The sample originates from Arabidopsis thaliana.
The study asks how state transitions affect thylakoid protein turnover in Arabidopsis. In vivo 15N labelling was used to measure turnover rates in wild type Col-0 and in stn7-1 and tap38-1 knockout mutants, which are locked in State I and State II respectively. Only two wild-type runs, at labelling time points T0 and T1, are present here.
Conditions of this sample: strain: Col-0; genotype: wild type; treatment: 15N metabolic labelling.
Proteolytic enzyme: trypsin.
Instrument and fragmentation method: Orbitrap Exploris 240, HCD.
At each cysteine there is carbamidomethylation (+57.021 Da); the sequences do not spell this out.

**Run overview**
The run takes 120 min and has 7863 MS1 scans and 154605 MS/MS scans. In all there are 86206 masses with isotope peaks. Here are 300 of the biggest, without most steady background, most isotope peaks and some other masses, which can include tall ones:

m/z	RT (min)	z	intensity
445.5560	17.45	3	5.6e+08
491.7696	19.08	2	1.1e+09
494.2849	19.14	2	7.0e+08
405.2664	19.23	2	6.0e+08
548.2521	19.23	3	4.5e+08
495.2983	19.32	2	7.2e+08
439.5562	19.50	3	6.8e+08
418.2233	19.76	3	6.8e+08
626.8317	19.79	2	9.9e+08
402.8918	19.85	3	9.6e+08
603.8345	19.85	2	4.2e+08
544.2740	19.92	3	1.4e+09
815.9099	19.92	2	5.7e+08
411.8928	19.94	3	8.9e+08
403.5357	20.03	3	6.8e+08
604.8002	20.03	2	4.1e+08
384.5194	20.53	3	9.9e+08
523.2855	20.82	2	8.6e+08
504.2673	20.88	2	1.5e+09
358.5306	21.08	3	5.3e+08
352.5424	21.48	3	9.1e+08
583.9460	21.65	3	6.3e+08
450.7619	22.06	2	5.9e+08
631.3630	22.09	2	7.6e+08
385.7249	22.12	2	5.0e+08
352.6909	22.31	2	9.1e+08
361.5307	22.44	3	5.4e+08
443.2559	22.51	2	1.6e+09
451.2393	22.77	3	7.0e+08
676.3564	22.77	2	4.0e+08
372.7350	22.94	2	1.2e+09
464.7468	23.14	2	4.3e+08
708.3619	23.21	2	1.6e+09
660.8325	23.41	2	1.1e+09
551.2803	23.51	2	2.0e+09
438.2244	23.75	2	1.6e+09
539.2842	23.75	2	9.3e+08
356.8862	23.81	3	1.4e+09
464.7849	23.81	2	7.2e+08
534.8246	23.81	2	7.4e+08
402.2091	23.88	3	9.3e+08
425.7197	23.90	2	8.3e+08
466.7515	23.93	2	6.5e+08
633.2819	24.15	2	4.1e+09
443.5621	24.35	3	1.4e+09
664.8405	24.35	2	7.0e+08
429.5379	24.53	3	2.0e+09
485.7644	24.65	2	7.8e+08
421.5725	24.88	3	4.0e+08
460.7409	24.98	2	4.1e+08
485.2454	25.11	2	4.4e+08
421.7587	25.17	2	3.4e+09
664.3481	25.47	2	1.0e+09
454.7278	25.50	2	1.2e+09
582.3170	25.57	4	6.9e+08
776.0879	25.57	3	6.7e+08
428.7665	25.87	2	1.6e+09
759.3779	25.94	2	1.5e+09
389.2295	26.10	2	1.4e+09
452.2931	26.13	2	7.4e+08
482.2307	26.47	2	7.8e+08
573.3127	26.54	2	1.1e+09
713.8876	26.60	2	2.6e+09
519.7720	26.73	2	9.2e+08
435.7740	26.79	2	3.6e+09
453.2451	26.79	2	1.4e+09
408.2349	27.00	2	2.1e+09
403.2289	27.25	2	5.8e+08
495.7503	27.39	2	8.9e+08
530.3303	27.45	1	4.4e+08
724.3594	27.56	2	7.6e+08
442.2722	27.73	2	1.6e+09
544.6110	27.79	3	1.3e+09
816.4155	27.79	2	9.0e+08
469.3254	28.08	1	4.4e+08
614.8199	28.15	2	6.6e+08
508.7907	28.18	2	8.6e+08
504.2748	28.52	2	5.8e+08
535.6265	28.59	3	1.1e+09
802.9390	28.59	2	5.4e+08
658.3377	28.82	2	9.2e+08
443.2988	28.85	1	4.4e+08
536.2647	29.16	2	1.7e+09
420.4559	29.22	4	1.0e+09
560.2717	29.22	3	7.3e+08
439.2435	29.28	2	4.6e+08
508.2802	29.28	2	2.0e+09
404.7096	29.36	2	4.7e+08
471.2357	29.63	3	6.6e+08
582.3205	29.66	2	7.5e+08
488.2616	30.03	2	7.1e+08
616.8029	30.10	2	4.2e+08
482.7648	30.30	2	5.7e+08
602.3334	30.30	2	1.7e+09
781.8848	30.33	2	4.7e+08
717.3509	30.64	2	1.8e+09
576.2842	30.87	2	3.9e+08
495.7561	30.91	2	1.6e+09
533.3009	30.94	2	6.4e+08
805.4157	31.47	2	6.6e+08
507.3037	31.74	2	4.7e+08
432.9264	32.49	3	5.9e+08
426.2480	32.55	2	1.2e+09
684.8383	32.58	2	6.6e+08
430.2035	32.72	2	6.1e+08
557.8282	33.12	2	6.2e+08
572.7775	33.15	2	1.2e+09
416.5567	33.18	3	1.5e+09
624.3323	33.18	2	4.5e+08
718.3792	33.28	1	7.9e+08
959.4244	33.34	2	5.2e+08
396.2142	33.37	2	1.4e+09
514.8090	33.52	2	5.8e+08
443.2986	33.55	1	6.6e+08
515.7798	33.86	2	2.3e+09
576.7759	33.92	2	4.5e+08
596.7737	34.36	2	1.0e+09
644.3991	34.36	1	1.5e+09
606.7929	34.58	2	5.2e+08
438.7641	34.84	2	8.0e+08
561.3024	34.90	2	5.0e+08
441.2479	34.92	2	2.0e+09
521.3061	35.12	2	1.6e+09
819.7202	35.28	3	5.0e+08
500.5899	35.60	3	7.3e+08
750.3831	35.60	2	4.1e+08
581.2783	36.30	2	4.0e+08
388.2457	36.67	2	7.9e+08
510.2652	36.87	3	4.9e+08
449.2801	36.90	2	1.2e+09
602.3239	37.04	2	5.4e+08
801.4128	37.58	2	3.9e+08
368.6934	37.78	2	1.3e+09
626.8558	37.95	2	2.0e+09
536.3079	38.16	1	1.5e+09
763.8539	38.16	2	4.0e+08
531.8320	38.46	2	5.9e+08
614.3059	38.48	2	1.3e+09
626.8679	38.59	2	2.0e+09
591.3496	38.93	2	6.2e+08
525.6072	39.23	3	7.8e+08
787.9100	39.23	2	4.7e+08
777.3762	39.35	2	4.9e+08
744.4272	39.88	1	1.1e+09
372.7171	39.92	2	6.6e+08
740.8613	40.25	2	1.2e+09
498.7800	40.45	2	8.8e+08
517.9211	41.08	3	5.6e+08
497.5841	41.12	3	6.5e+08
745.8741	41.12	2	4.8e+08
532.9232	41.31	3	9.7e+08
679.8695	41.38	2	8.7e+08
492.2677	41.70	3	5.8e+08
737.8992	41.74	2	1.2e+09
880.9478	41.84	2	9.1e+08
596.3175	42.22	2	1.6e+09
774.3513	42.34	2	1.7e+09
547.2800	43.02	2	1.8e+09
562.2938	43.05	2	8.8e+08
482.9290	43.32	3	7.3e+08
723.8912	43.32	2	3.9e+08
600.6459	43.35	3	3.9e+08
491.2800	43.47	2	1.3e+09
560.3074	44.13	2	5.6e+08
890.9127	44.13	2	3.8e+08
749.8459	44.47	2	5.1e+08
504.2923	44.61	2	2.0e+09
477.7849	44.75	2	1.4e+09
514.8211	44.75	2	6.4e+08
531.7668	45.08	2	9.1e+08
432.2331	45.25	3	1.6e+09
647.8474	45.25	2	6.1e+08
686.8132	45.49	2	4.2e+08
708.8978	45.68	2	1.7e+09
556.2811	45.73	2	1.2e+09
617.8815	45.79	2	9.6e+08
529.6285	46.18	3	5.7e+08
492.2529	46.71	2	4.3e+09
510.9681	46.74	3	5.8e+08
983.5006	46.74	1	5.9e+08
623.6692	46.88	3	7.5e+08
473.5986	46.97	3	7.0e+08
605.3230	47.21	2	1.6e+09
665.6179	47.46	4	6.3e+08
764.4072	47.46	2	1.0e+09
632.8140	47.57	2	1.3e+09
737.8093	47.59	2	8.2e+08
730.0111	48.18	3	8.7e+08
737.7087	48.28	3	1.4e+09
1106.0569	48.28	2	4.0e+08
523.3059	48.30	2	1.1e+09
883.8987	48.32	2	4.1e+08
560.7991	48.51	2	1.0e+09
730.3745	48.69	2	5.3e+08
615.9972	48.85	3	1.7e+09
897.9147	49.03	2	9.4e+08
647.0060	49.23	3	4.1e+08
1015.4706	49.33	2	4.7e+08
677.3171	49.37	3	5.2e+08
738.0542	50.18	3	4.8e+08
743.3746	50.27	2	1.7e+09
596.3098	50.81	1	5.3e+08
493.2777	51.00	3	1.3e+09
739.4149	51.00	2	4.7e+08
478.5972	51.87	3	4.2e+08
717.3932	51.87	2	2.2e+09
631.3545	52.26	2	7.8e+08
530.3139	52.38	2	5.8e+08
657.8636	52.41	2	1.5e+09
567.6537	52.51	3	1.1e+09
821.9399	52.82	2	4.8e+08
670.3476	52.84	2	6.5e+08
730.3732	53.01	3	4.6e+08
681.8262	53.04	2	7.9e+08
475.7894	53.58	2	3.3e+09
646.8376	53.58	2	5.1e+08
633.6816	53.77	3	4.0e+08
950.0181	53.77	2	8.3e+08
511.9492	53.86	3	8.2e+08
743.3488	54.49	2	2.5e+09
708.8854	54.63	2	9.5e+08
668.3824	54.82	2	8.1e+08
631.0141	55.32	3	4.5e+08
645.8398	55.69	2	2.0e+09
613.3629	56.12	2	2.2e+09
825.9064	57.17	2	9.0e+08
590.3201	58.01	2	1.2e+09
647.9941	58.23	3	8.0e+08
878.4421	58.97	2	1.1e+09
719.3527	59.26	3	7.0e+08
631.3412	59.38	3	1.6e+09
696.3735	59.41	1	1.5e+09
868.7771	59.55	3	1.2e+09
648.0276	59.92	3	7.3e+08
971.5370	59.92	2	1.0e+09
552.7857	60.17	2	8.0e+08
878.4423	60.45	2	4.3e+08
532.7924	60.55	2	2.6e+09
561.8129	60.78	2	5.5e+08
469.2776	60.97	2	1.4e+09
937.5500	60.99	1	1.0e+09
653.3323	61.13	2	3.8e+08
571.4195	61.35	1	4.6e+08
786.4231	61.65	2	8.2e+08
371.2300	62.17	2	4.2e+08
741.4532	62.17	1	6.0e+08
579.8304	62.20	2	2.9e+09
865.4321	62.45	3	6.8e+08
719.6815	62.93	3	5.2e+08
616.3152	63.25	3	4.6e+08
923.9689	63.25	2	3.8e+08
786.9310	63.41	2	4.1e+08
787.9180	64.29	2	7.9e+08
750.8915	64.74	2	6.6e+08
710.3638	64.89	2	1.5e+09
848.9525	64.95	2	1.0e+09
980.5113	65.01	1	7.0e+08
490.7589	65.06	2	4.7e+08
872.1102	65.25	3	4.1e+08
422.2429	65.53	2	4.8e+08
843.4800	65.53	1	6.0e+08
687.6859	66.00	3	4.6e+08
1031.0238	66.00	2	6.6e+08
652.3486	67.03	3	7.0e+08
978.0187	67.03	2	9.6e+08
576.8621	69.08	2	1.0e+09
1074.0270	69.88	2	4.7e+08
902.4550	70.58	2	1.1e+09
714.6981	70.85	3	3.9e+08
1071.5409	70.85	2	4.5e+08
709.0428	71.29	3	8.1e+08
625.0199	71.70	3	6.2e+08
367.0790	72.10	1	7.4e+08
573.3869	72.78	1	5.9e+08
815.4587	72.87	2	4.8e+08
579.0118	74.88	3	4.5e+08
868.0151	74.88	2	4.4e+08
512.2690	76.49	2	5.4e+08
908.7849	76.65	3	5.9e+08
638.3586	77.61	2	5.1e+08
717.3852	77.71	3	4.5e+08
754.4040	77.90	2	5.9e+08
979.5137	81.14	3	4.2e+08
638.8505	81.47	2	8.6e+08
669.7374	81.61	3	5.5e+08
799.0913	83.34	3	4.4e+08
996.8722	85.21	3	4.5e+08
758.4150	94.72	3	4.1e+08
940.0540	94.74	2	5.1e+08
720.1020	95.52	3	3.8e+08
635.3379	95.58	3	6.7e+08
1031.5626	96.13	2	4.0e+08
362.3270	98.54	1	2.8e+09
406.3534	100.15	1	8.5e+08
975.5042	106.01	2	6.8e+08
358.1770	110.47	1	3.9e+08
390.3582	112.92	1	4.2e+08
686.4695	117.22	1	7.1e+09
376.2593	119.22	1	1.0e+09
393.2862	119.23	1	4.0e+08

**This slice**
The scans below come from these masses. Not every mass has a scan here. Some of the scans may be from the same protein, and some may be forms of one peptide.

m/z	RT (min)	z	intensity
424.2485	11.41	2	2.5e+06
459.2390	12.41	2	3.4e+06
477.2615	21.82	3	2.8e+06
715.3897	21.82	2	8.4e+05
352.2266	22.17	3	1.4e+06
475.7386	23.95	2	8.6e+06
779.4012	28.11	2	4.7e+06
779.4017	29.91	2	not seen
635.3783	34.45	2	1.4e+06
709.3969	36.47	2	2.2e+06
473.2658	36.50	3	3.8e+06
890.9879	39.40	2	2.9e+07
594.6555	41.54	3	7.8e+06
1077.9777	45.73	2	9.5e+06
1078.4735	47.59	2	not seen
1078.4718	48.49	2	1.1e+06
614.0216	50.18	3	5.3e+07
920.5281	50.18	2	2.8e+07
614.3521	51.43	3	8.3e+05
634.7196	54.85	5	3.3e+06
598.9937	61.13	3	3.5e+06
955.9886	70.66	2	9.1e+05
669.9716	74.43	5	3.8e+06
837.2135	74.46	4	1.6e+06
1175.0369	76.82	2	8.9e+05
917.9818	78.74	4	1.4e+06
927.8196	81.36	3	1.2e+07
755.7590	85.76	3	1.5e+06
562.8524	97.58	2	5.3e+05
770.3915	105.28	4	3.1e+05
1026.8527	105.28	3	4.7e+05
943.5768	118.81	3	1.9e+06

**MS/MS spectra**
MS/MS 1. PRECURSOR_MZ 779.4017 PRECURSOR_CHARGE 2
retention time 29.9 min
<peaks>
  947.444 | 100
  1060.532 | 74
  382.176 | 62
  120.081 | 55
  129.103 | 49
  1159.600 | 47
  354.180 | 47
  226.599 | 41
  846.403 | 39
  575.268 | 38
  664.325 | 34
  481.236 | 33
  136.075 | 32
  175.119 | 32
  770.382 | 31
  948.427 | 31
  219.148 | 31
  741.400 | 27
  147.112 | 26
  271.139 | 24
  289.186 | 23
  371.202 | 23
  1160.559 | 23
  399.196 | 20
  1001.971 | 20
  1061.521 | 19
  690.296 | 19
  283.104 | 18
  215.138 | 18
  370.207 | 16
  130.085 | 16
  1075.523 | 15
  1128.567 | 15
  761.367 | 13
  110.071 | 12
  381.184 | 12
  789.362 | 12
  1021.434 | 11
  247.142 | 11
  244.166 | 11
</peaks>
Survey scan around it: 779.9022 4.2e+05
Potential peptides:
1. QGGGVVITGVDGGGN(deam)AAK (good)
From: Rubredoxin family protein (AN1_LOCUS22495, A0A5S9Y595)
Identified fragments: {"y1-H2O": 129.10, "y1-NH3": 130.09, "y1": 147.11, "internal IT": 215.14, "internal GGGV": 271.14, "b4-NH3": 283.10, "y3": 289.19, "a5": 371.20, "b5-H2O": 381.18, "b5-NH3": 382.18, "b5": 399.20, "b6-NH3": 481.24, "y7": 575.27, "y8": 690.30, "precursor-H2O 2+": 770.38, "y9": 789.36, "y10": 846.40, "y11": 947.44, "y12": 1060.53, "y13": 1159.60}

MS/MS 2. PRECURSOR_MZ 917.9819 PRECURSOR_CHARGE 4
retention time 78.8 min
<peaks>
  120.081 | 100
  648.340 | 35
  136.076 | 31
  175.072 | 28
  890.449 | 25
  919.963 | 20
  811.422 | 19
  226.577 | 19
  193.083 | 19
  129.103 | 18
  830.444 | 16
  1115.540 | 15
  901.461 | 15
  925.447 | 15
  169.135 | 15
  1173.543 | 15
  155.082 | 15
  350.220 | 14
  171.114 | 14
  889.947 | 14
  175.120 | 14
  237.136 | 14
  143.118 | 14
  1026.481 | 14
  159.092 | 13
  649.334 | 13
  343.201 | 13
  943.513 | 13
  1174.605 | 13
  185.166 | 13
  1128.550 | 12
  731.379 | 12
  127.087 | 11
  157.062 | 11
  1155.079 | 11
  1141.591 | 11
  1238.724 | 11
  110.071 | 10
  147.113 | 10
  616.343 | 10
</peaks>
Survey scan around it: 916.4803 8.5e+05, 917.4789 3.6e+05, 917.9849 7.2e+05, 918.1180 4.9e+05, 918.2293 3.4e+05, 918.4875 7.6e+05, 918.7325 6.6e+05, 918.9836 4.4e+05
Potential peptides:
1. VHLIYANVTYDDILLKEELEGLTTNYPEQFK (good)
From: NADH--cytochrome b5 reductase 1 (CBR1, Q9ZNT1)
Identified fragments: {"imm. H": 110.07, "imm. F": 120.08, "y1-H2O": 129.10, "imm. Y": 136.08, "y1": 147.11, "b2": 237.14, "b3": 350.22, "y5": 648.34, "y11 2+": 649.33, "y7": 925.45, "y8": 1026.48}

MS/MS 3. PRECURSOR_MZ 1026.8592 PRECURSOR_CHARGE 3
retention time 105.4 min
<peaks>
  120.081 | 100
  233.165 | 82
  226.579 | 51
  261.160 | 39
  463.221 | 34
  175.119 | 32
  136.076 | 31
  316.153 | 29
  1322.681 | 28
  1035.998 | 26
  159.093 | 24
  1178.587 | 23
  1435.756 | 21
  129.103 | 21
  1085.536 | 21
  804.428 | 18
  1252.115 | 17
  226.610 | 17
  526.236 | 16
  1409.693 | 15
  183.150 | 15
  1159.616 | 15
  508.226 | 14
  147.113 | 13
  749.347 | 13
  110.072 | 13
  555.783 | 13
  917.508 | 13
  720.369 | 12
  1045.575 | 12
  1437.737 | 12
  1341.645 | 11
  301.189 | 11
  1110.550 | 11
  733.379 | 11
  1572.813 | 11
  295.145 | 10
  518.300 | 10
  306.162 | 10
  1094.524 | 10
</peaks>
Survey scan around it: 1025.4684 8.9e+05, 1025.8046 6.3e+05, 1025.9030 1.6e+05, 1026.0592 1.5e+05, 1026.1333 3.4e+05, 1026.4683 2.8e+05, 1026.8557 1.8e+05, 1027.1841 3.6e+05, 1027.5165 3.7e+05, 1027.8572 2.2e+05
Potential peptides:
1. FISDLFWVGMFYHLYNQLATNTLER (good)
From: Triose phosphate/phosphate translocator TPT, chloroplastic (TPT, Q9ZSR7)
Identified fragments: {"imm. H": 110.07, "imm. F": 120.08, "imm. Y": 136.08, "imm. W": 159.09, "y1": 175.12, "a2": 233.17, "b2": 261.16, "internal ISD": 316.15, "b4": 463.22, "y4": 518.30, "y6": 733.38, "y7": 804.43, "y8": 917.51, "y17 2+": 1036.00, "y9": 1045.58, "y18 2+": 1085.54, "y10": 1159.62, "y19 2+": 1178.59, "y20 2+": 1252.12, "y11": 1322.68, "y23 2+": 1409.69, "y12": 1435.76, "y13": 1572.81}

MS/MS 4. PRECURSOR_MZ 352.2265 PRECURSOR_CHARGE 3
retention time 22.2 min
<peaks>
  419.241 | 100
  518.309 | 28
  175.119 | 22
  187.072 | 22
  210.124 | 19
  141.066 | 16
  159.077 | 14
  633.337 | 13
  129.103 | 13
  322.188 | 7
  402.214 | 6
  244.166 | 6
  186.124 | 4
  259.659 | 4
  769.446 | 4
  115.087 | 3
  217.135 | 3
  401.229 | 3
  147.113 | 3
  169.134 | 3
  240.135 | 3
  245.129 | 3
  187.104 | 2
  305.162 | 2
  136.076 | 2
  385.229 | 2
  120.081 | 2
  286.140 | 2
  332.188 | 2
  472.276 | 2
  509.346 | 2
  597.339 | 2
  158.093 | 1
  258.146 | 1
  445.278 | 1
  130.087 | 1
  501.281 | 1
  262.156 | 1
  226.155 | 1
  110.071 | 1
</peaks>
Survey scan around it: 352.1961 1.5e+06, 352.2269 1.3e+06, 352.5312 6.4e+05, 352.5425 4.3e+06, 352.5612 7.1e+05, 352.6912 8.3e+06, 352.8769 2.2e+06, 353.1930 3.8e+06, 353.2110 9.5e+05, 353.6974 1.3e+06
Potential peptides:
1. KPLGLTLGQK (good)
From: Rubredoxin family protein (AN1_LOCUS22495, A0A5S9Y595)
Identified fragments: {"y1-H2O": 129.10, "y1-NH3": 130.09, "y1": 147.11, "b2": 226.16, "y2-NH3": 258.15, "y4": 445.28, "b5": 509.35}

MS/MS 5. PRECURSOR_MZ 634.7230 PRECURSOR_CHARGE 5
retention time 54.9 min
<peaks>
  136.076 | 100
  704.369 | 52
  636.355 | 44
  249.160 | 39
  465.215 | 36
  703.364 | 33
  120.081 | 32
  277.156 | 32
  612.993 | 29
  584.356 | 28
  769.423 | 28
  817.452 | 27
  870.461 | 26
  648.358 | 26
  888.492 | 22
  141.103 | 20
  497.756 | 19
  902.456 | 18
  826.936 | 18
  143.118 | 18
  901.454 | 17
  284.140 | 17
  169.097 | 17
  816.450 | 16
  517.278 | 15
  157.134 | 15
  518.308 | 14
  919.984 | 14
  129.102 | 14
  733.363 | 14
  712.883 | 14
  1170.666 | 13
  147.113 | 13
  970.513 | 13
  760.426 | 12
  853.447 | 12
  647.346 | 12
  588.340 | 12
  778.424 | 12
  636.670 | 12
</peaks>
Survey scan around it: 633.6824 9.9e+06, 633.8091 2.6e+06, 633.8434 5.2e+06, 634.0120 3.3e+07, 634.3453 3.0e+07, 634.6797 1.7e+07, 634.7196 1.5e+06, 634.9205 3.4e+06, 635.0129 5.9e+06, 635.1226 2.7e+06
Potential peptides:
1. ASTDFVGLNYYTSVFSNHLEKPDPSKPR (tentative)
From: Beta-glucosidase 23 (BGLU23, Q9SR37), if the peptide is right
Identified fragments: {"imm. F": 120.08, "imm. Y": 136.08, "y5": 584.36, "y7-H2O": 778.42}

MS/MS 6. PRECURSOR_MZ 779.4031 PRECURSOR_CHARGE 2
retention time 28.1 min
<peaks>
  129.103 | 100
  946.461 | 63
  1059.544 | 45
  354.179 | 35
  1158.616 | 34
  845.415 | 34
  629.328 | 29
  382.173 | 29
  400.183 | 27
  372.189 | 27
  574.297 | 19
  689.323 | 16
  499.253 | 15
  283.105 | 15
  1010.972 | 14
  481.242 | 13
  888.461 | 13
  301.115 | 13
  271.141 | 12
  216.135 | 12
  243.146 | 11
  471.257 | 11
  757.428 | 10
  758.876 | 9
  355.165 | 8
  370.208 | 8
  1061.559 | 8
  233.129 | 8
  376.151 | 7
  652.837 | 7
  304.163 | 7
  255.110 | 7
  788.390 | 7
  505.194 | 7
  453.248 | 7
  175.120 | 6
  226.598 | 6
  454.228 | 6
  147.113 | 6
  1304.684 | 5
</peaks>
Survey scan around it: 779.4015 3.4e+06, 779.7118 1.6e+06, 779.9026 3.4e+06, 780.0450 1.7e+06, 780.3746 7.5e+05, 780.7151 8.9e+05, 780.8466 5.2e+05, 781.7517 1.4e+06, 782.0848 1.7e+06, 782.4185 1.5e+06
Potential peptides:
1. Q(deam)GGGVVITGVDGGGNAAK (firm)
From: Rubredoxin family protein (AN1_LOCUS22495, A0A5S9Y595)
Identified fragments: {"y1-H2O": 129.10, "y1": 147.11, "internal GGGV": 271.14, "b4-H2O": 283.11, "b4": 301.12, "a5": 372.19, "b5-H2O": 382.17, "b5": 400.18, "a6": 471.26, "b6-H2O": 481.24, "b6": 499.25, "y7": 574.30, "y8": 689.32, "y9": 788.39, "y10": 845.42, "y11": 946.46, "y12": 1059.54, "y13": 1158.62}

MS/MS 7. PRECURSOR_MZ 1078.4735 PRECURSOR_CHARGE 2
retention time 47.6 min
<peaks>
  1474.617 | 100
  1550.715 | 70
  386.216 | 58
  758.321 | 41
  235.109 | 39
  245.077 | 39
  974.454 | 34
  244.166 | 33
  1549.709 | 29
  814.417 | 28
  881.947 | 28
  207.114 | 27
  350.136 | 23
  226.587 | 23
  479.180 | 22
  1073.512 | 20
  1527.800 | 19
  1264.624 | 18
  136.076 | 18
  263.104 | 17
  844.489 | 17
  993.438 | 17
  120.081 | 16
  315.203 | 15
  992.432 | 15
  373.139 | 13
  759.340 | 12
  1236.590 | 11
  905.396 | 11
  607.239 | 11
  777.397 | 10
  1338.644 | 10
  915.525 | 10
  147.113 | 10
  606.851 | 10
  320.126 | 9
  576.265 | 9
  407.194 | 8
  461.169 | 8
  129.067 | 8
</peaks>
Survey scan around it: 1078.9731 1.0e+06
Potential peptides:
1. SFDEQPDTYVCPQ(deam)CIAPK (good)
From: Rubredoxin family protein (AN1_LOCUS22495, A0A5S9Y595)
Identified fragments: {"imm. F": 120.08, "imm. Y": 136.08, "y1": 147.11, "a2": 207.11, "b2": 235.11, "y2": 244.17, "y3": 315.20, "b3": 350.14, "internal DEQ": 373.14, "b4-H2O": 461.17, "b4": 479.18, "internal PDTYV": 576.27, "b5": 607.24, "y7": 814.42, "y8": 974.45, "y9": 1073.51, "y10": 1236.59, "y13": 1549.71}

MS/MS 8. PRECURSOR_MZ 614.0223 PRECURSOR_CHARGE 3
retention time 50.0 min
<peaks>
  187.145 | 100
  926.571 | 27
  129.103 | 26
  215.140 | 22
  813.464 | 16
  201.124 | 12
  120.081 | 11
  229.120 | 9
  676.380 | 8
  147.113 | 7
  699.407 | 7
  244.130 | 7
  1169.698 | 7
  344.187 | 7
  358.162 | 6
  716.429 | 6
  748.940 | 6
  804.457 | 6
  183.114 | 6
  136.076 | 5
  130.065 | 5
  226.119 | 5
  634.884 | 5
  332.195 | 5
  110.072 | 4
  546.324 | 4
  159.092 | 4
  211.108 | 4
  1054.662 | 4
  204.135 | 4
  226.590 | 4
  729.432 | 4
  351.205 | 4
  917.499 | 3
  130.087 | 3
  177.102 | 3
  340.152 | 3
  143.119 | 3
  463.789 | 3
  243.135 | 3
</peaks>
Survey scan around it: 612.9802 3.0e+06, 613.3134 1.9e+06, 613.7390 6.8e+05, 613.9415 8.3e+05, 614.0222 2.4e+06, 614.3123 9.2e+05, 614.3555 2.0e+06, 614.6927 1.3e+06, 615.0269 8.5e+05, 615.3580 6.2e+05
Potential peptides:
1. TIEVEVDKPLGLTLGQK (firm)
From: Rubredoxin family protein (AN1_LOCUS22495, A0A5S9Y595)
Identified fragments: {"y1-H2O": 129.10, "y1-NH3": 130.09, "y1": 147.11, "a2": 187.15, "internal EV-CO": 201.12, "internal EV-H2O": 211.11, "b2": 215.14, "internal EV": 229.12, "internal IE": 243.14, "internal DK": 244.13, "y3": 332.20, "internal EVE-H2O": 340.15, "b3": 344.19, "internal EVE": 358.16, "y9 2+": 463.79, "y5": 546.32, "y12 2+": 634.88, "y13 2+": 699.41, "y7": 716.43, "y14 2+": 748.94, "y15-H2O 2+": 804.46, "y15 2+": 813.46, "y9": 926.57, "y10": 1054.66, "y11": 1169.70}

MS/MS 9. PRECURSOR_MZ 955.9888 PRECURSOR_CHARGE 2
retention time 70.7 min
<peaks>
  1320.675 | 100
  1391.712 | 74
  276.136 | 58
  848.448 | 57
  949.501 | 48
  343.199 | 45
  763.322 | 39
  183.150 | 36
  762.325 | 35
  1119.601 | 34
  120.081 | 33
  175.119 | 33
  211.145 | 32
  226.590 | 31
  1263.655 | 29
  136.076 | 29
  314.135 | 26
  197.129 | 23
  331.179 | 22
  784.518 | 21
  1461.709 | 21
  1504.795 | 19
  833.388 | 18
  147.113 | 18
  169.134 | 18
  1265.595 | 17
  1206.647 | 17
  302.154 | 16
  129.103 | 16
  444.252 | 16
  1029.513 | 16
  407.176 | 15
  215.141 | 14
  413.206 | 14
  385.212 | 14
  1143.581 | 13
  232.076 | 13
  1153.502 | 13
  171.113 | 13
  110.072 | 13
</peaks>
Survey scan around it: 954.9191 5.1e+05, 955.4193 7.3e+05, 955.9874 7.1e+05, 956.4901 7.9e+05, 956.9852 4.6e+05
Potential peptides:
1. AFGMLAGGSGITPMFQVAR (firm)
From: NADH--cytochrome b5 reductase 1 (CBR1, Q9ZNT1)
Identified fragments: {"imm. F": 120.08, "internal GI": 171.11, "y1": 175.12, "internal IT-H2O": 197.13, "internal IT": 215.14, "b3": 276.14, "internal GML": 302.15, "b4": 407.18, "y7": 848.45, "y8": 949.50, "y10": 1119.60, "y12": 1263.66, "y13": 1320.68, "y14": 1391.71, "y15": 1504.80}

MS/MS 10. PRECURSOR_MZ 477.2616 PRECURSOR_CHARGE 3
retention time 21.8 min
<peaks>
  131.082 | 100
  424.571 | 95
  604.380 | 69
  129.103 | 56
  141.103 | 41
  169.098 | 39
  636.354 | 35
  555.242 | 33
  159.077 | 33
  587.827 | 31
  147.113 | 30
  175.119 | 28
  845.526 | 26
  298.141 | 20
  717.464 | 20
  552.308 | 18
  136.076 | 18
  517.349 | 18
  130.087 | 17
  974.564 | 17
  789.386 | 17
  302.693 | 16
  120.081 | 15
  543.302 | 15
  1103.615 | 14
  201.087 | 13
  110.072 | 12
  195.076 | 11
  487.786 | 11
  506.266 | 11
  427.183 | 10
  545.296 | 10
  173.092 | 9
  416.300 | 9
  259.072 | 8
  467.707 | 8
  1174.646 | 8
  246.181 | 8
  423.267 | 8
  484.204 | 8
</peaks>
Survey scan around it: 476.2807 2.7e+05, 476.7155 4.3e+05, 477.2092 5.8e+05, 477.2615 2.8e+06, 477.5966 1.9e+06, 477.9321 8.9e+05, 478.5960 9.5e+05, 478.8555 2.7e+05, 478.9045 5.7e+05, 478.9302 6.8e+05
Potential peptides:
1. SAPAEEGAISTLKR (firm)
From: Probable elongation factor 1-gamma 1 (At1g09640, O04487)
Identified fragments: {"a2": 131.08, "internal AP-CO": 141.10, "b2": 159.08, "internal AP": 169.10, "internal AE-CO": 173.09, "y1": 175.12, "internal AE": 201.09, "internal PAE": 298.14, "y5 2+": 302.69, "y3": 416.30, "y8 2+": 423.27, "y12 3+": 424.57, "internal PAEE": 427.18, "internal PAEEG": 484.20, "y9 2+": 487.79, "y4": 517.35, "y10-H2O 2+": 543.30, "y10 2+": 552.31, "internal PAEEGA": 555.24, "y11 2+": 587.83, "y5": 604.38, "y12 2+": 636.35, "y6": 717.46, "y8": 845.53, "y9": 974.56, "y10": 1103.62, "y11": 1174.65}

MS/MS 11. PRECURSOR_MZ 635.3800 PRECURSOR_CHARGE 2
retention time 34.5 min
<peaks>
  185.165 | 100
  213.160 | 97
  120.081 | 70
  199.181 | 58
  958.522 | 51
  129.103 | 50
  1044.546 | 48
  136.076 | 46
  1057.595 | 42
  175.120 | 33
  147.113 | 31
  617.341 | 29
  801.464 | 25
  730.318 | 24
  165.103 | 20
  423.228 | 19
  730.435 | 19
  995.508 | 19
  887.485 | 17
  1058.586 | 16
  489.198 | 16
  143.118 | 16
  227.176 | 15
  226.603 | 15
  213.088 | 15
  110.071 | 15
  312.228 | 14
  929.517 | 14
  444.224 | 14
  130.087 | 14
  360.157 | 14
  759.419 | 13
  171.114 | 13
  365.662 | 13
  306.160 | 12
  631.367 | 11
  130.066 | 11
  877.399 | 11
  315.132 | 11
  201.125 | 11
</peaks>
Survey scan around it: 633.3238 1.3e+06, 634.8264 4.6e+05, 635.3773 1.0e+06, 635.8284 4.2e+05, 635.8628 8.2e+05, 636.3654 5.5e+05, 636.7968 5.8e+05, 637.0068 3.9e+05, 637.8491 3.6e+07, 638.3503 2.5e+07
Potential peptides:
1. VLVAQQEILEK (firm)
From: Transmembrane protein (At5g65250, A0A654GEA5)
Identified fragments: {"y1-H2O": 129.10, "y1-NH3": 130.09, "y1": 147.11, "a2": 185.17, "b2": 213.16, "b3": 312.23, "y5": 631.37, "y6": 759.42, "y7": 887.49, "y8": 958.52, "y9": 1057.60}

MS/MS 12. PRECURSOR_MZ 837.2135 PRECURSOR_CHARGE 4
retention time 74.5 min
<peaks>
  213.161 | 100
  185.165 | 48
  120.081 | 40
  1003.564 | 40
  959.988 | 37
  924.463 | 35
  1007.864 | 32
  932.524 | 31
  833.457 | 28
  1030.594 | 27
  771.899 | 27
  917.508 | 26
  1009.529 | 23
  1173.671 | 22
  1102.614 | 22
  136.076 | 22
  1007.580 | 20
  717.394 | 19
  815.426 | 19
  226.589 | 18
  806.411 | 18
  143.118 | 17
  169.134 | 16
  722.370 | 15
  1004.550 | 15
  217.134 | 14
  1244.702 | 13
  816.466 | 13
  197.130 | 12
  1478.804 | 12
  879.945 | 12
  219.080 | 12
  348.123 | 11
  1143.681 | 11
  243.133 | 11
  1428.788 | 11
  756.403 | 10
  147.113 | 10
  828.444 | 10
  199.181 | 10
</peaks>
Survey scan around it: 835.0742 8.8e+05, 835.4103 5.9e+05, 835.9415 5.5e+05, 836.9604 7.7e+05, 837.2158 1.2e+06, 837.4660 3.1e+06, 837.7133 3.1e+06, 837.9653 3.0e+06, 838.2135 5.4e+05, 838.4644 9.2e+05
Potential peptides:
1. VLIPVAVCHALGHVTSNVSFAAVAVSFTHTIK (good)
From: Triose phosphate/phosphate translocator TPT, chloroplastic (TPT, Q9ZSR7)
Identified fragments: {"imm. F": 120.08, "y1": 147.11, "internal PV-CO": 169.13, "a2": 185.17, "internal PV": 197.13, "b2": 213.16, "y7": 833.46, "y8": 932.52, "y9": 1003.56, "y12": 1244.70, "y14": 1478.80}

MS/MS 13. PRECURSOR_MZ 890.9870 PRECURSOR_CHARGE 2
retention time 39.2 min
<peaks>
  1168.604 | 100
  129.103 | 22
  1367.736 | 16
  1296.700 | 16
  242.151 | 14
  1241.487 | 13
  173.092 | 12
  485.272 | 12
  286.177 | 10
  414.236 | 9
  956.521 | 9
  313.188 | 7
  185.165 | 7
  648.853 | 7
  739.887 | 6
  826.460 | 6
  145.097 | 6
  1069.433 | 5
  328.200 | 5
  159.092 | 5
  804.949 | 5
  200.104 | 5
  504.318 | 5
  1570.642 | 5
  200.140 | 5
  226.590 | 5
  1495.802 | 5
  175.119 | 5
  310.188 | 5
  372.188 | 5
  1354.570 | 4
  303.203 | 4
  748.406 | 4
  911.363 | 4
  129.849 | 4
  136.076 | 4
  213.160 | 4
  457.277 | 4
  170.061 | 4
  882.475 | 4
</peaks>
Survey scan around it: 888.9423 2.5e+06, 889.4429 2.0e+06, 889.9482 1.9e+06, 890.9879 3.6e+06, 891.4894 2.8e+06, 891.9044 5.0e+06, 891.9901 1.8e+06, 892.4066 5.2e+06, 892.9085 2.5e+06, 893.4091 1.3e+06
Potential peptides:
1. TAIQAKPDSVYFVVSR (good)
From: Rubredoxin family protein (AN1_LOCUS22495, A0A5S9Y595)
Identified fragments: {"imm. Y": 136.08, "a2": 145.10, "b2": 173.09, "y1": 175.12, "internal QA": 200.10, "internal AK": 200.14, "internal IQ": 242.15, "b3": 286.18, "internal AIQ": 313.19, "internal QAK": 328.20, "b4": 414.24, "a5": 457.28, "b5": 485.27, "y11 2+": 648.85, "y13-NH3 2+": 739.89, "y13 2+": 748.41, "y14 2+": 804.95, "precursor-NH3 2+": 882.48, "y8": 956.52, "y10": 1168.60, "y11": 1296.70, "y12": 1367.74, "y13": 1495.80}
Likely co-fragmented peptide: VISELGDSAFEDQCGR (2+), giving b2 213.16, y9 1069.43, y11 1241.49, y12 1354.57, y14 1570.64

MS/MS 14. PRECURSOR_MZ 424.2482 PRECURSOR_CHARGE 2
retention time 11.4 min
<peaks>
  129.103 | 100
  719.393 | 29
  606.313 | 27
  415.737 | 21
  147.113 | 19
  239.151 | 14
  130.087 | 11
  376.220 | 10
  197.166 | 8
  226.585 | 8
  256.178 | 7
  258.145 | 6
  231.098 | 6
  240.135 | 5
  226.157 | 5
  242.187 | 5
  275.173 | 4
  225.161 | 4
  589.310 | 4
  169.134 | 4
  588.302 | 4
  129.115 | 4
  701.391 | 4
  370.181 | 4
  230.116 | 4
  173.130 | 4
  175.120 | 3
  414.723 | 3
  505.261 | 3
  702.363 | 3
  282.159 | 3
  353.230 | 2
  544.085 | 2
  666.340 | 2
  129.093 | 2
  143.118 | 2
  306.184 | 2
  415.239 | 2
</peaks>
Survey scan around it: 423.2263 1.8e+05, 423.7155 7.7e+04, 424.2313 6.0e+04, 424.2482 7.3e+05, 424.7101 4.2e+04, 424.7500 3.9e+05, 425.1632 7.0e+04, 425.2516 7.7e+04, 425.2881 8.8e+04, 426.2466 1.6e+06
Potential peptides:
1. KLTETQK (firm)
From: Rubredoxin family protein (AN1_LOCUS22495, A0A5S9Y595)
Identified fragments: {"y1-H2O": 129.10, "y1-NH3": 130.09, "y1": 147.11, "b2-NH3": 225.16, "internal TQ": 230.12, "internal TE": 231.10, "b2": 242.19, "y2-NH3": 258.15, "y2": 275.17, "y3": 376.22, "precursor-H2O 2+": 415.24, "precursor-NH3 2+": 415.74, "y4": 505.26, "y5-H2O": 588.30, "y5": 606.31, "b6": 701.39, "y6-NH3": 702.36, "y6": 719.39}

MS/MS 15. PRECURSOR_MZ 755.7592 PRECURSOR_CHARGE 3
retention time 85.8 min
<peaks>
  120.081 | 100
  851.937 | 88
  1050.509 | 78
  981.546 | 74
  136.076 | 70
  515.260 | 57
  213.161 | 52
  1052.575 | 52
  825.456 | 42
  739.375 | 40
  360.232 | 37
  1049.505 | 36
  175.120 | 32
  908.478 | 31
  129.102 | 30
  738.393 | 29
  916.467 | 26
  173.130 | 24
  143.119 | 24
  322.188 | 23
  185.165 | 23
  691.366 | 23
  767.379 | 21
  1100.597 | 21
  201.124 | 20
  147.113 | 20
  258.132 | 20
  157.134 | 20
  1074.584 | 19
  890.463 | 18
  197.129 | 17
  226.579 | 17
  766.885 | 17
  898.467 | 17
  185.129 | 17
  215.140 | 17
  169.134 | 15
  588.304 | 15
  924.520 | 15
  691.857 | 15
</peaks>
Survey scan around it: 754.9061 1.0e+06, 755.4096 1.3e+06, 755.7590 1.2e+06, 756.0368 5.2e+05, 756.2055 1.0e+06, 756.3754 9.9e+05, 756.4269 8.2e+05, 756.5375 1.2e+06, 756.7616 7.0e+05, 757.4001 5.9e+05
Potential peptides:
1. ISTQTGIGTGIAIAGVAMYSIIK (good)
From: Triose phosphate/phosphate translocator TPT, chloroplastic (TPT, Q9ZSR7)
Identified fragments: {"y1-H2O": 129.10, "imm. Y": 136.08, "y1": 147.11, "a2": 173.13, "b2": 201.12, "b6": 588.30, "y7": 825.46, "b10-H2O": 898.47, "b10": 916.47, "y8": 924.52, "y9": 981.55, "y10": 1052.58, "b12": 1100.60}

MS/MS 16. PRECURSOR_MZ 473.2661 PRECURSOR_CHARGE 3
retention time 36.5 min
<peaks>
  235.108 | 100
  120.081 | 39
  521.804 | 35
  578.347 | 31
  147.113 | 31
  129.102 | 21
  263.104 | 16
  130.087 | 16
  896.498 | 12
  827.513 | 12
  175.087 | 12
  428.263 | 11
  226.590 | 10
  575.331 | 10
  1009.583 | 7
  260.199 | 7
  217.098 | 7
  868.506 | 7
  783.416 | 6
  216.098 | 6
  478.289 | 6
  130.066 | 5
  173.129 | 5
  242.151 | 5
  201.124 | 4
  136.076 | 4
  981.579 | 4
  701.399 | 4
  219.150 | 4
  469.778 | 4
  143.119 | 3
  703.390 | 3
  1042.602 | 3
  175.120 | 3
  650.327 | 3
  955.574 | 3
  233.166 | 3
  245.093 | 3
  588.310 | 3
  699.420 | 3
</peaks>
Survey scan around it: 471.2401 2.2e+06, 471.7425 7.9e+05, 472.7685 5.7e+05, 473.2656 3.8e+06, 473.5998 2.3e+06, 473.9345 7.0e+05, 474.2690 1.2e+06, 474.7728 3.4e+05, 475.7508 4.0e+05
Potential peptides:
1. DFLSQGVRPSALK (firm)
From: Beta-glucosidase 23 (BGLU23, Q9SR37)
Identified fragments: {"imm. F": 120.08, "y1-H2O": 129.10, "y1-NH3": 130.09, "y1": 147.11, "y4-NH3 2+": 201.12, "internal SQ": 216.10, "a2": 235.11, "b2-H2O": 245.09, "y2": 260.20, "b2": 263.10, "y9-NH3 2+": 469.78, "y9 2+": 478.29, "y10 2+": 521.80, "y11 2+": 578.35, "y8": 827.51, "y9": 955.57, "y10": 1042.60}

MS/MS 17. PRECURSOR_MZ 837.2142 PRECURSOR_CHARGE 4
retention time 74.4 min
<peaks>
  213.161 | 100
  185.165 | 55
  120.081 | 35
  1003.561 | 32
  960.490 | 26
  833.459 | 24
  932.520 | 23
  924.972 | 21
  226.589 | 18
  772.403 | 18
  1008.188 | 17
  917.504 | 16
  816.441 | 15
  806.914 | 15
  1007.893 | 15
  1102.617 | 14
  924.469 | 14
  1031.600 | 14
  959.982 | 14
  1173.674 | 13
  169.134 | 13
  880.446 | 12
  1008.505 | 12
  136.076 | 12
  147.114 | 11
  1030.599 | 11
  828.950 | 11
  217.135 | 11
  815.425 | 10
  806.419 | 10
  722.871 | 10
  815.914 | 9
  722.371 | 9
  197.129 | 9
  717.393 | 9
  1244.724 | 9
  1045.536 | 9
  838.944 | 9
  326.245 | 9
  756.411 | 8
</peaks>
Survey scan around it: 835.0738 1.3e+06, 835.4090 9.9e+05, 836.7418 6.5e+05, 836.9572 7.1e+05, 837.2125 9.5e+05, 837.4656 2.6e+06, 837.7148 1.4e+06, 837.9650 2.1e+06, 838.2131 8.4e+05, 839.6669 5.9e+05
Same precursor as scan 12 and at about the same time. Shared peaks include scan 12's b2, y1, y7, y8, y9 and y12.
Potential peptides:
1. VLIPVAVCHALGHVTSNVSFAAVAVSFTHTIK (good)
From: Triose phosphate/phosphate translocator TPT, chloroplastic (TPT, Q9ZSR7)
Identified fragments: {"imm. F": 120.08, "y1": 147.11, "internal PV-CO": 169.13, "a2": 185.17, "internal PV": 197.13, "b2": 213.16, "b3": 326.25, "y7-NH3": 816.44, "y7": 833.46, "y8": 932.52, "y9": 1003.56, "y10": 1102.62, "b11": 1173.67, "y12": 1244.72}

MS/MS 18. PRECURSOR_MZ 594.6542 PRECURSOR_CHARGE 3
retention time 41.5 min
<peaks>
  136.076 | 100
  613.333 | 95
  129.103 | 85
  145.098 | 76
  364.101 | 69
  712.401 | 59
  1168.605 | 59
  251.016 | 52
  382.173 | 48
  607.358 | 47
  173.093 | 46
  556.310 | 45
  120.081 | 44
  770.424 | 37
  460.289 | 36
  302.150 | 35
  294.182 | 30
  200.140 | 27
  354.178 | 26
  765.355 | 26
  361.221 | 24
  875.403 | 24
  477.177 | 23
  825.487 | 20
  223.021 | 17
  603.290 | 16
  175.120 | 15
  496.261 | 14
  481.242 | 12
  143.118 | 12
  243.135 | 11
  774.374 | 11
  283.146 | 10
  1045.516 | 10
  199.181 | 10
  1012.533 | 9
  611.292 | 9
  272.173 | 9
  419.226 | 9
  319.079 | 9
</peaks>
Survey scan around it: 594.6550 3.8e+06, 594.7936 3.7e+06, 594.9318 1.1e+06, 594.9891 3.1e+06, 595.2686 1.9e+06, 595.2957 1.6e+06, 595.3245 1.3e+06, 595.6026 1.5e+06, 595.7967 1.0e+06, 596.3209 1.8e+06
Against scan 13, the neutral mass is about 0.98 Da heavier. The peaks in common include scan 13's b2, y1 and y10.
Potential peptides:
1. TAIQ(deam)AKPDSVYFVVSR (fair)
2. TAIQAKPDSVYFVVSR selected as M+1 (speculative)
From: Rubredoxin family protein (AN1_LOCUS22495, A0A5S9Y595)
Identified fragments (best match): {"imm. F": 120.08, "imm. Y": 136.08, "a2": 145.10, "b2": 173.09, "y1": 175.12, "y3": 361.22, "y4": 460.29, "y5": 607.36, "y6": 770.42, "b10": 1012.53, "y10": 1168.61}

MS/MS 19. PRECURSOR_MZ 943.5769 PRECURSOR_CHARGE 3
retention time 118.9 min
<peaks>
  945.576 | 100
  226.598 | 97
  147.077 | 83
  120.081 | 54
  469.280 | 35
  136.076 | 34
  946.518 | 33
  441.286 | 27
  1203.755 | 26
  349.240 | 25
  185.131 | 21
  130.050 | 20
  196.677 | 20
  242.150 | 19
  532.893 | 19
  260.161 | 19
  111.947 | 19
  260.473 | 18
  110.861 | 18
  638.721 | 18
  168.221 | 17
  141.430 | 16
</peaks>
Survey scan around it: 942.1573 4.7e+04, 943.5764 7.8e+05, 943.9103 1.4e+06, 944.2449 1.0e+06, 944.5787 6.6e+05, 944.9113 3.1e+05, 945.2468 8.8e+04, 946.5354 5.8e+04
Potential peptides:
1. AIGGGLPPIGVIVGLLAGLGAVGALLVYGLQ (tentative)
From: Rubredoxin family protein (AN1_LOCUS22495, A0A5S9Y595), if the peptide is right
Identified fragments: {"y1-NH3": 130.05, "imm. Y": 136.08, "y1": 147.08, "b2": 185.13, "b3": 242.15, "y2": 260.16, "a6": 441.29, "b6": 469.28}

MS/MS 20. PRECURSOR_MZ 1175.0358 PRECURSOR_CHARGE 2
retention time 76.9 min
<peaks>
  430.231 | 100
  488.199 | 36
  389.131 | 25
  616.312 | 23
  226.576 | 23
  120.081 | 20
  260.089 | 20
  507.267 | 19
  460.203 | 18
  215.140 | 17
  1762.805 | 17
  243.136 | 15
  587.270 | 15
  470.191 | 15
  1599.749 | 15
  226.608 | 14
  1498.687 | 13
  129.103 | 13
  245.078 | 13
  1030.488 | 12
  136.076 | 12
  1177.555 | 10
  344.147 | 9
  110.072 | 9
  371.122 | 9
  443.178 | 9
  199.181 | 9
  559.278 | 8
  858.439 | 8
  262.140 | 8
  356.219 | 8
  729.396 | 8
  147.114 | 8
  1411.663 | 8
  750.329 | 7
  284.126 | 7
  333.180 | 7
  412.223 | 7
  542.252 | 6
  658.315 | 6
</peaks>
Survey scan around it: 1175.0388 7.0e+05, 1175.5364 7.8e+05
Potential peptides:
1. SGDQ(deam)VVYTSSFFGDELWPADK (firm)
From: Rubredoxin family protein (AN1_LOCUS22495, A0A5S9Y595)
Identified fragments: {"imm. F": 120.08, "y1-H2O": 129.10, "imm. Y": 136.08, "y1": 147.11, "internal EL-CO": 215.14, "internal EL": 243.14, "internal DQ(deam)": 245.08, "b3": 260.09, "y2": 262.14, "internal PAD": 284.13, "y3": 333.18, "internal DQ(deam)V": 344.15, "b4-H2O": 371.12, "b4": 389.13, "y4-H2O": 412.22, "y4": 430.23, "a5": 460.20, "b5-H2O": 470.19, "b5": 488.20, "a6": 559.28, "b6": 587.27, "y5": 616.31, "y6": 729.40, "b7": 750.33, "y7": 858.44, "y9": 1030.49, "y10": 1177.56, "y12": 1411.66, "y13": 1498.69, "y14": 1599.75, "y15": 1762.81}

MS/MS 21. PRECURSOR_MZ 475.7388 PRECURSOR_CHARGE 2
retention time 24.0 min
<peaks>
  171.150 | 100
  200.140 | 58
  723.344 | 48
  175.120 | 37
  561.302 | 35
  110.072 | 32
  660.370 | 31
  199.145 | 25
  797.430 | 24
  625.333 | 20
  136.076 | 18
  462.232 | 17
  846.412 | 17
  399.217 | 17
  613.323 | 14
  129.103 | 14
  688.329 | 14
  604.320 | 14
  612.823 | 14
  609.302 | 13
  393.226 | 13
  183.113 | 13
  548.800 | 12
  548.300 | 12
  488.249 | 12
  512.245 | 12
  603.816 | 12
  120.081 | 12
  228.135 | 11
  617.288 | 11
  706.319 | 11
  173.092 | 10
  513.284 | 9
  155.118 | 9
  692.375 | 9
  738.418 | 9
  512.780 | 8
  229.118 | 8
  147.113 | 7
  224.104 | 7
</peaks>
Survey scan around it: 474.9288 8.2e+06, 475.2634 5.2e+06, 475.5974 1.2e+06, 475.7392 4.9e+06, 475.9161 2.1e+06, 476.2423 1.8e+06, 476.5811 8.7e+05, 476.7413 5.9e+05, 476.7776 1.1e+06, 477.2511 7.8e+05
Potential peptides:
1. NLNTDAFR (fair)
From: Beta-glucosidase 23 (BGLU23, Q9SR37) (or a close relative), if the peptide is right
Identified fragments: {"imm. F": 120.08, "y1": 175.12, "a2": 200.14, "b2": 228.14, "y3": 393.23, "y5": 609.30, "y6-NH3": 706.32, "y6": 723.34}
Likely co-fragmented peptide: ERPELLAESPER (3+), giving y4 488.25, b4 512.25, y5 617.29, b5 625.33, y6 688.33, b6 738.42

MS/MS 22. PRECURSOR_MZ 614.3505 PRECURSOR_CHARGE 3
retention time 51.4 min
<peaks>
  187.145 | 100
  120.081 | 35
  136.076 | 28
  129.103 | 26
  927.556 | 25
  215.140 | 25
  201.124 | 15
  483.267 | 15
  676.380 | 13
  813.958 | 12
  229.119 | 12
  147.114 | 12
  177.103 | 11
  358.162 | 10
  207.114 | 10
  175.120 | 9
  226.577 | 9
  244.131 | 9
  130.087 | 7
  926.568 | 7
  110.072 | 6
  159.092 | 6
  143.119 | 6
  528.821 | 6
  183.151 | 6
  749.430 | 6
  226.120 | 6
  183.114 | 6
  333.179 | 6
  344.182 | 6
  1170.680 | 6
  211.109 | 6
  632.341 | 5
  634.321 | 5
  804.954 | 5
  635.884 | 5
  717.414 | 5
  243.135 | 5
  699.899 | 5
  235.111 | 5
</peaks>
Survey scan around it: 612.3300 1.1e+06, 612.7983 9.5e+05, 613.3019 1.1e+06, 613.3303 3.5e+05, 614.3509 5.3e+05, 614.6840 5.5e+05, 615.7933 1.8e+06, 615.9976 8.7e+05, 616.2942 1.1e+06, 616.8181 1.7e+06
Compared with scan 8, the neutral mass is about 0.98 Da heavier. Shared peaks include that scan's b2, b3 and y1. Moved by the same mass, divided by the ion's charge: that scan's y3 to 333.18, y7 to 717.41, y9 to 927.56, y11 to 1170.68, y13 2+ to 699.90.
Potential peptides:
1. TIEVEVDKPLGLTLGQ(deam)K (good)
From: Rubredoxin family protein (AN1_LOCUS22495, A0A5S9Y595)
Identified fragments: {"y1-H2O": 129.10, "y1-NH3": 130.09, "y1": 147.11, "a2": 187.15, "internal EV-CO": 201.12, "internal EV-H2O": 211.11, "b2": 215.14, "internal EV": 229.12, "internal IE": 243.14, "internal DK": 244.13, "y3": 333.18, "b3": 344.18, "internal EVE": 358.16, "y13 2+": 699.90, "y7": 717.41, "y14 2+": 749.43, "y15-H2O 2+": 804.95, "y15 2+": 813.96, "y9": 927.56, "y11": 1170.68}

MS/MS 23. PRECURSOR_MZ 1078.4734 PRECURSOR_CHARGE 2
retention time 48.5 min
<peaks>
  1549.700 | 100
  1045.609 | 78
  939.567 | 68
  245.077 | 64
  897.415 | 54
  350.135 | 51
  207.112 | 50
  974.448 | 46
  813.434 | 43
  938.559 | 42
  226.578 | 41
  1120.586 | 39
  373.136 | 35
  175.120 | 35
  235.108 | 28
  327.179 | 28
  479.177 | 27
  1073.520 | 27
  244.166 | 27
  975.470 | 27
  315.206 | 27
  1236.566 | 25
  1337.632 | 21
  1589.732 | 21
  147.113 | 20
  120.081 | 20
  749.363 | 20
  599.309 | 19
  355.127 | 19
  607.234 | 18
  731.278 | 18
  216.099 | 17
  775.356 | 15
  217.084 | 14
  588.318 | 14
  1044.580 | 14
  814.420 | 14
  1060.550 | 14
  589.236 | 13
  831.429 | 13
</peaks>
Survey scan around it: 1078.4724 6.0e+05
Same precursor as scan 7. Recurring here: that scan's y1, y2, y3, y7, y8, y9, y10 and y13.
Potential peptides:
1. SFDEQPDTYVCPQ(deam)CIAPK (firm)
From: Rubredoxin family protein (AN1_LOCUS22495, A0A5S9Y595)
Identified fragments: {"imm. F": 120.08, "y1": 147.11, "a2": 207.11, "internal DT": 217.08, "b2": 235.11, "y2": 244.17, "internal DE": 245.08, "y3": 315.21, "b3": 350.14, "internal DEQ-H2O": 355.13, "internal DEQ": 373.14, "b4": 479.18, "y5": 588.32, "b5-H2O": 589.24, "b5": 607.23, "y13 2+": 775.36, "y7": 814.42, "y8": 974.45, "y9": 1073.52, "y10": 1236.57, "y11": 1337.63, "y13": 1549.70}

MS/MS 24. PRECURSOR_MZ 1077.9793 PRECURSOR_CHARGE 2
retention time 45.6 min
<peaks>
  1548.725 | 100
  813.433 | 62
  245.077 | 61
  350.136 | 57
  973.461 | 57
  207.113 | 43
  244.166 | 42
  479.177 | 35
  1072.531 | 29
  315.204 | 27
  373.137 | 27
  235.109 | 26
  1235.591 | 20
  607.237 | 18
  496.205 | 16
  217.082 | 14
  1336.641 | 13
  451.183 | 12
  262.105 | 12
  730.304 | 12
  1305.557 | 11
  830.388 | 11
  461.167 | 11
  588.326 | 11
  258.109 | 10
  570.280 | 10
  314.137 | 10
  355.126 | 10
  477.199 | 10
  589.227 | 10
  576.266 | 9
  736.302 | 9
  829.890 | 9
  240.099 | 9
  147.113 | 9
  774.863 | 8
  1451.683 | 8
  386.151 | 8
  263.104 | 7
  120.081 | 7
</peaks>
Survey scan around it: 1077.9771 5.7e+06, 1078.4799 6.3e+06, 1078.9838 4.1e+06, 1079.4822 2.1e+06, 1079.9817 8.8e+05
Against scan 23, this peptide measures about 0.99 Da lighter. The peaks in common include that scan's b2, b3, b4, b5, y1, y2, y3 and y5. Shifted by that mass: that scan's y7 to 813.43, y8 to 973.46, y9 to 1072.53, y10 to 1235.59, y11 to 1336.64.
Potential peptides:
1. SFDEQPDTYVCPQCIAPK (firm)
From: Rubredoxin family protein (AN1_LOCUS22495, A0A5S9Y595)
Identified fragments: {"imm. F": 120.08, "y1": 147.11, "a2": 207.11, "internal DT": 217.08, "b2": 235.11, "internal EQ-H2O": 240.10, "y2": 244.17, "internal DE": 245.08, "internal EQ": 258.11, "internal FD": 263.10, "internal PDT": 314.14, "y3": 315.20, "b3": 350.14, "internal DEQ-H2O": 355.13, "internal DEQ": 373.14, "internal CPQ": 386.15, "a4": 451.18, "b4-H2O": 461.17, "internal PDTY": 477.20, "b4": 479.18, "internal PDTYV": 576.27, "y5": 588.33, "b5-H2O": 589.23, "b5": 607.24, "internal PDTYVC": 736.30, "y13 2+": 774.86, "y7": 813.43, "y14-H2O 2+": 829.89, "y14-NH3 2+": 830.39, "y8": 973.46, "y9": 1072.53, "y10": 1235.59, "y11": 1336.64, "y12": 1451.68, "y13": 1548.73}

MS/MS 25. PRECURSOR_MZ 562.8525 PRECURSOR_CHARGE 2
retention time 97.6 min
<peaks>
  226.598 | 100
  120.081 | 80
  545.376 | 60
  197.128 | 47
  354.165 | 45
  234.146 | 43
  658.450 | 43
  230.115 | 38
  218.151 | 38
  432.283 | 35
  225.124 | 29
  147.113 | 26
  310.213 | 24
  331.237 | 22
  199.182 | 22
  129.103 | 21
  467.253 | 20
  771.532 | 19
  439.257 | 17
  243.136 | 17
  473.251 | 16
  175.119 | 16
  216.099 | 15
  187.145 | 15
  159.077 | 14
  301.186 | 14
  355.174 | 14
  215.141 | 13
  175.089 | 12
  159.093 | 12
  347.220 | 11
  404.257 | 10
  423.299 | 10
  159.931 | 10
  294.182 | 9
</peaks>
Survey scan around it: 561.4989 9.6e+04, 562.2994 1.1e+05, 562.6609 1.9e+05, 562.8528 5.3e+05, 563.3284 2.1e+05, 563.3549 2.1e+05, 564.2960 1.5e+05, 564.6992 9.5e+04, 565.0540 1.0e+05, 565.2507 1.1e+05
Potential peptides:
1. (pyro)-QLELILTIAK (firm)
From: Transmembrane protein (At5g65250, A0A654GEA5)
Identified fragments: {"y1-H2O": 129.10, "y1": 147.11, "internal LT-CO": 187.15, "a2": 197.13, "internal LT": 215.14, "y2": 218.15, "b2": 225.12, "internal LE": 243.14, "y3": 331.24, "b3": 354.17, "y4": 432.28, "a4": 439.26, "b4": 467.25, "y5": 545.38, "y6": 658.45, "y7": 771.53}

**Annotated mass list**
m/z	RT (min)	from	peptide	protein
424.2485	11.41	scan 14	KLTETQK	Rubredoxin family protein (A0A5S9Y595)
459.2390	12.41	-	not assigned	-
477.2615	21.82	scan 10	SAPAEEGAISTLKR	At1g09640
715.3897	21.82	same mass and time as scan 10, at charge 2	SAPAEEGAISTLKR	At1g09640
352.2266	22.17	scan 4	KPLGLTLGQK	Rubredoxin family protein (A0A5S9Y595)
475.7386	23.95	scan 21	NLNTDAFR (uncertain)	BGLU23 (or a close relative), if the peptide is right
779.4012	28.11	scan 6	Q(deam)GGGVVITGVDGGGNAAK	Rubredoxin family protein (A0A5S9Y595)
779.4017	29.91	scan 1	QGGGVVITGVDGGGN(deam)AAK	Rubredoxin family protein (A0A5S9Y595)
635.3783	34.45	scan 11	VLVAQQEILEK	Transmembrane protein (A0A654GEA5)
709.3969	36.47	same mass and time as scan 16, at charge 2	DFLSQGVRPSALK	BGLU23
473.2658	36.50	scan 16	DFLSQGVRPSALK	BGLU23
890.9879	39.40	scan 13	TAIQAKPDSVYFVVSR	Rubredoxin family protein (A0A5S9Y595)
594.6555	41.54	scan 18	TAIQ(deam)AKPDSVYFVVSR (uncertain)	Rubredoxin family protein (A0A5S9Y595)
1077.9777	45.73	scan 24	SFDEQPDTYVCPQCIAPK	Rubredoxin family protein (A0A5S9Y595)
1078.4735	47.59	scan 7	SFDEQPDTYVCPQ(deam)CIAPK	Rubredoxin family protein (A0A5S9Y595)
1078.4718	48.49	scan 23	SFDEQPDTYVCPQ(deam)CIAPK	Rubredoxin family protein (A0A5S9Y595)
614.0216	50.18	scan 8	TIEVEVDKPLGLTLGQK	Rubredoxin family protein (A0A5S9Y595)
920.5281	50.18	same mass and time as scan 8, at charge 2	TIEVEVDKPLGLTLGQK	Rubredoxin family protein (A0A5S9Y595)
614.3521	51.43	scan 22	TIEVEVDKPLGLTLGQ(deam)K	Rubredoxin family protein (A0A5S9Y595)
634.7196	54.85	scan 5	ASTDFVGLNYYTSVFSNHLEKPDPSKPR (uncertain)	BGLU23, if the peptide is right
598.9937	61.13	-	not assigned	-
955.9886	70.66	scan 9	AFGMLAGGSGITPMFQVAR	CBR1
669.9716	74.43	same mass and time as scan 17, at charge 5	VLIPVAVCHALGHVTSNVSFAAVAVSFTHTIK	TPT
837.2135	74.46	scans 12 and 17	VLIPVAVCHALGHVTSNVSFAAVAVSFTHTIK	TPT
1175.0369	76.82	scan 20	SGDQ(deam)VVYTSSFFGDELWPADK	Rubredoxin family protein (A0A5S9Y595)
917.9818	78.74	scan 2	VHLIYANVTYDDILLKEELEGLTTNYPEQFK	CBR1
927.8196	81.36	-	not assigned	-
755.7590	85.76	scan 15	ISTQTGIGTGIAIAGVAMYSIIK	TPT
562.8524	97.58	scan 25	(pyro)-QLELILTIAK	Transmembrane protein (A0A654GEA5)
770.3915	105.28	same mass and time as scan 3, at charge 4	FISDLFWVGMFYHLYNQLATNTLER	TPT
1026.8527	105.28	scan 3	FISDLFWVGMFYHLYNQLATNTLER	TPT
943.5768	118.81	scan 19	AIGGGLPPIGVIVGLLAGLGAVGALLVYGLQ (uncertain)	Rubredoxin family protein (A0A5S9Y595), if the peptide is right

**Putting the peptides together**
- Scans 1, 4, 6, 7, 8, 13, 14, 18, 20, 22, 23 and 24: 7 peptides of Rubredoxin family protein (AN1_LOCUS22495, A0A5S9Y595). These scans cover residues 85-119, 124-144, 150-165, 186-192 and 211-228 of its 271 residues. Scan 19 may belong here too.
- Scans 2 and 9: 2 peptides of NADH--cytochrome b5 reductase 1 (CBR1, Q9ZNT1). These scans cover residues 155-173 and 185-215 of its 281 residues.
- Scans 3, 12, 15 and 17: 3 peptides of Triose phosphate/phosphate translocator TPT, chloroplastic (TPT, Q9ZSR7). These scans cover residues 172-203, 322-346 and 375-397 of its 410 residues.
- Scans 11 and 25: 2 peptides of Transmembrane protein (At5g65250, A0A654GEA5). These scans cover residues 227-237 and 256-265 of its 300 residues.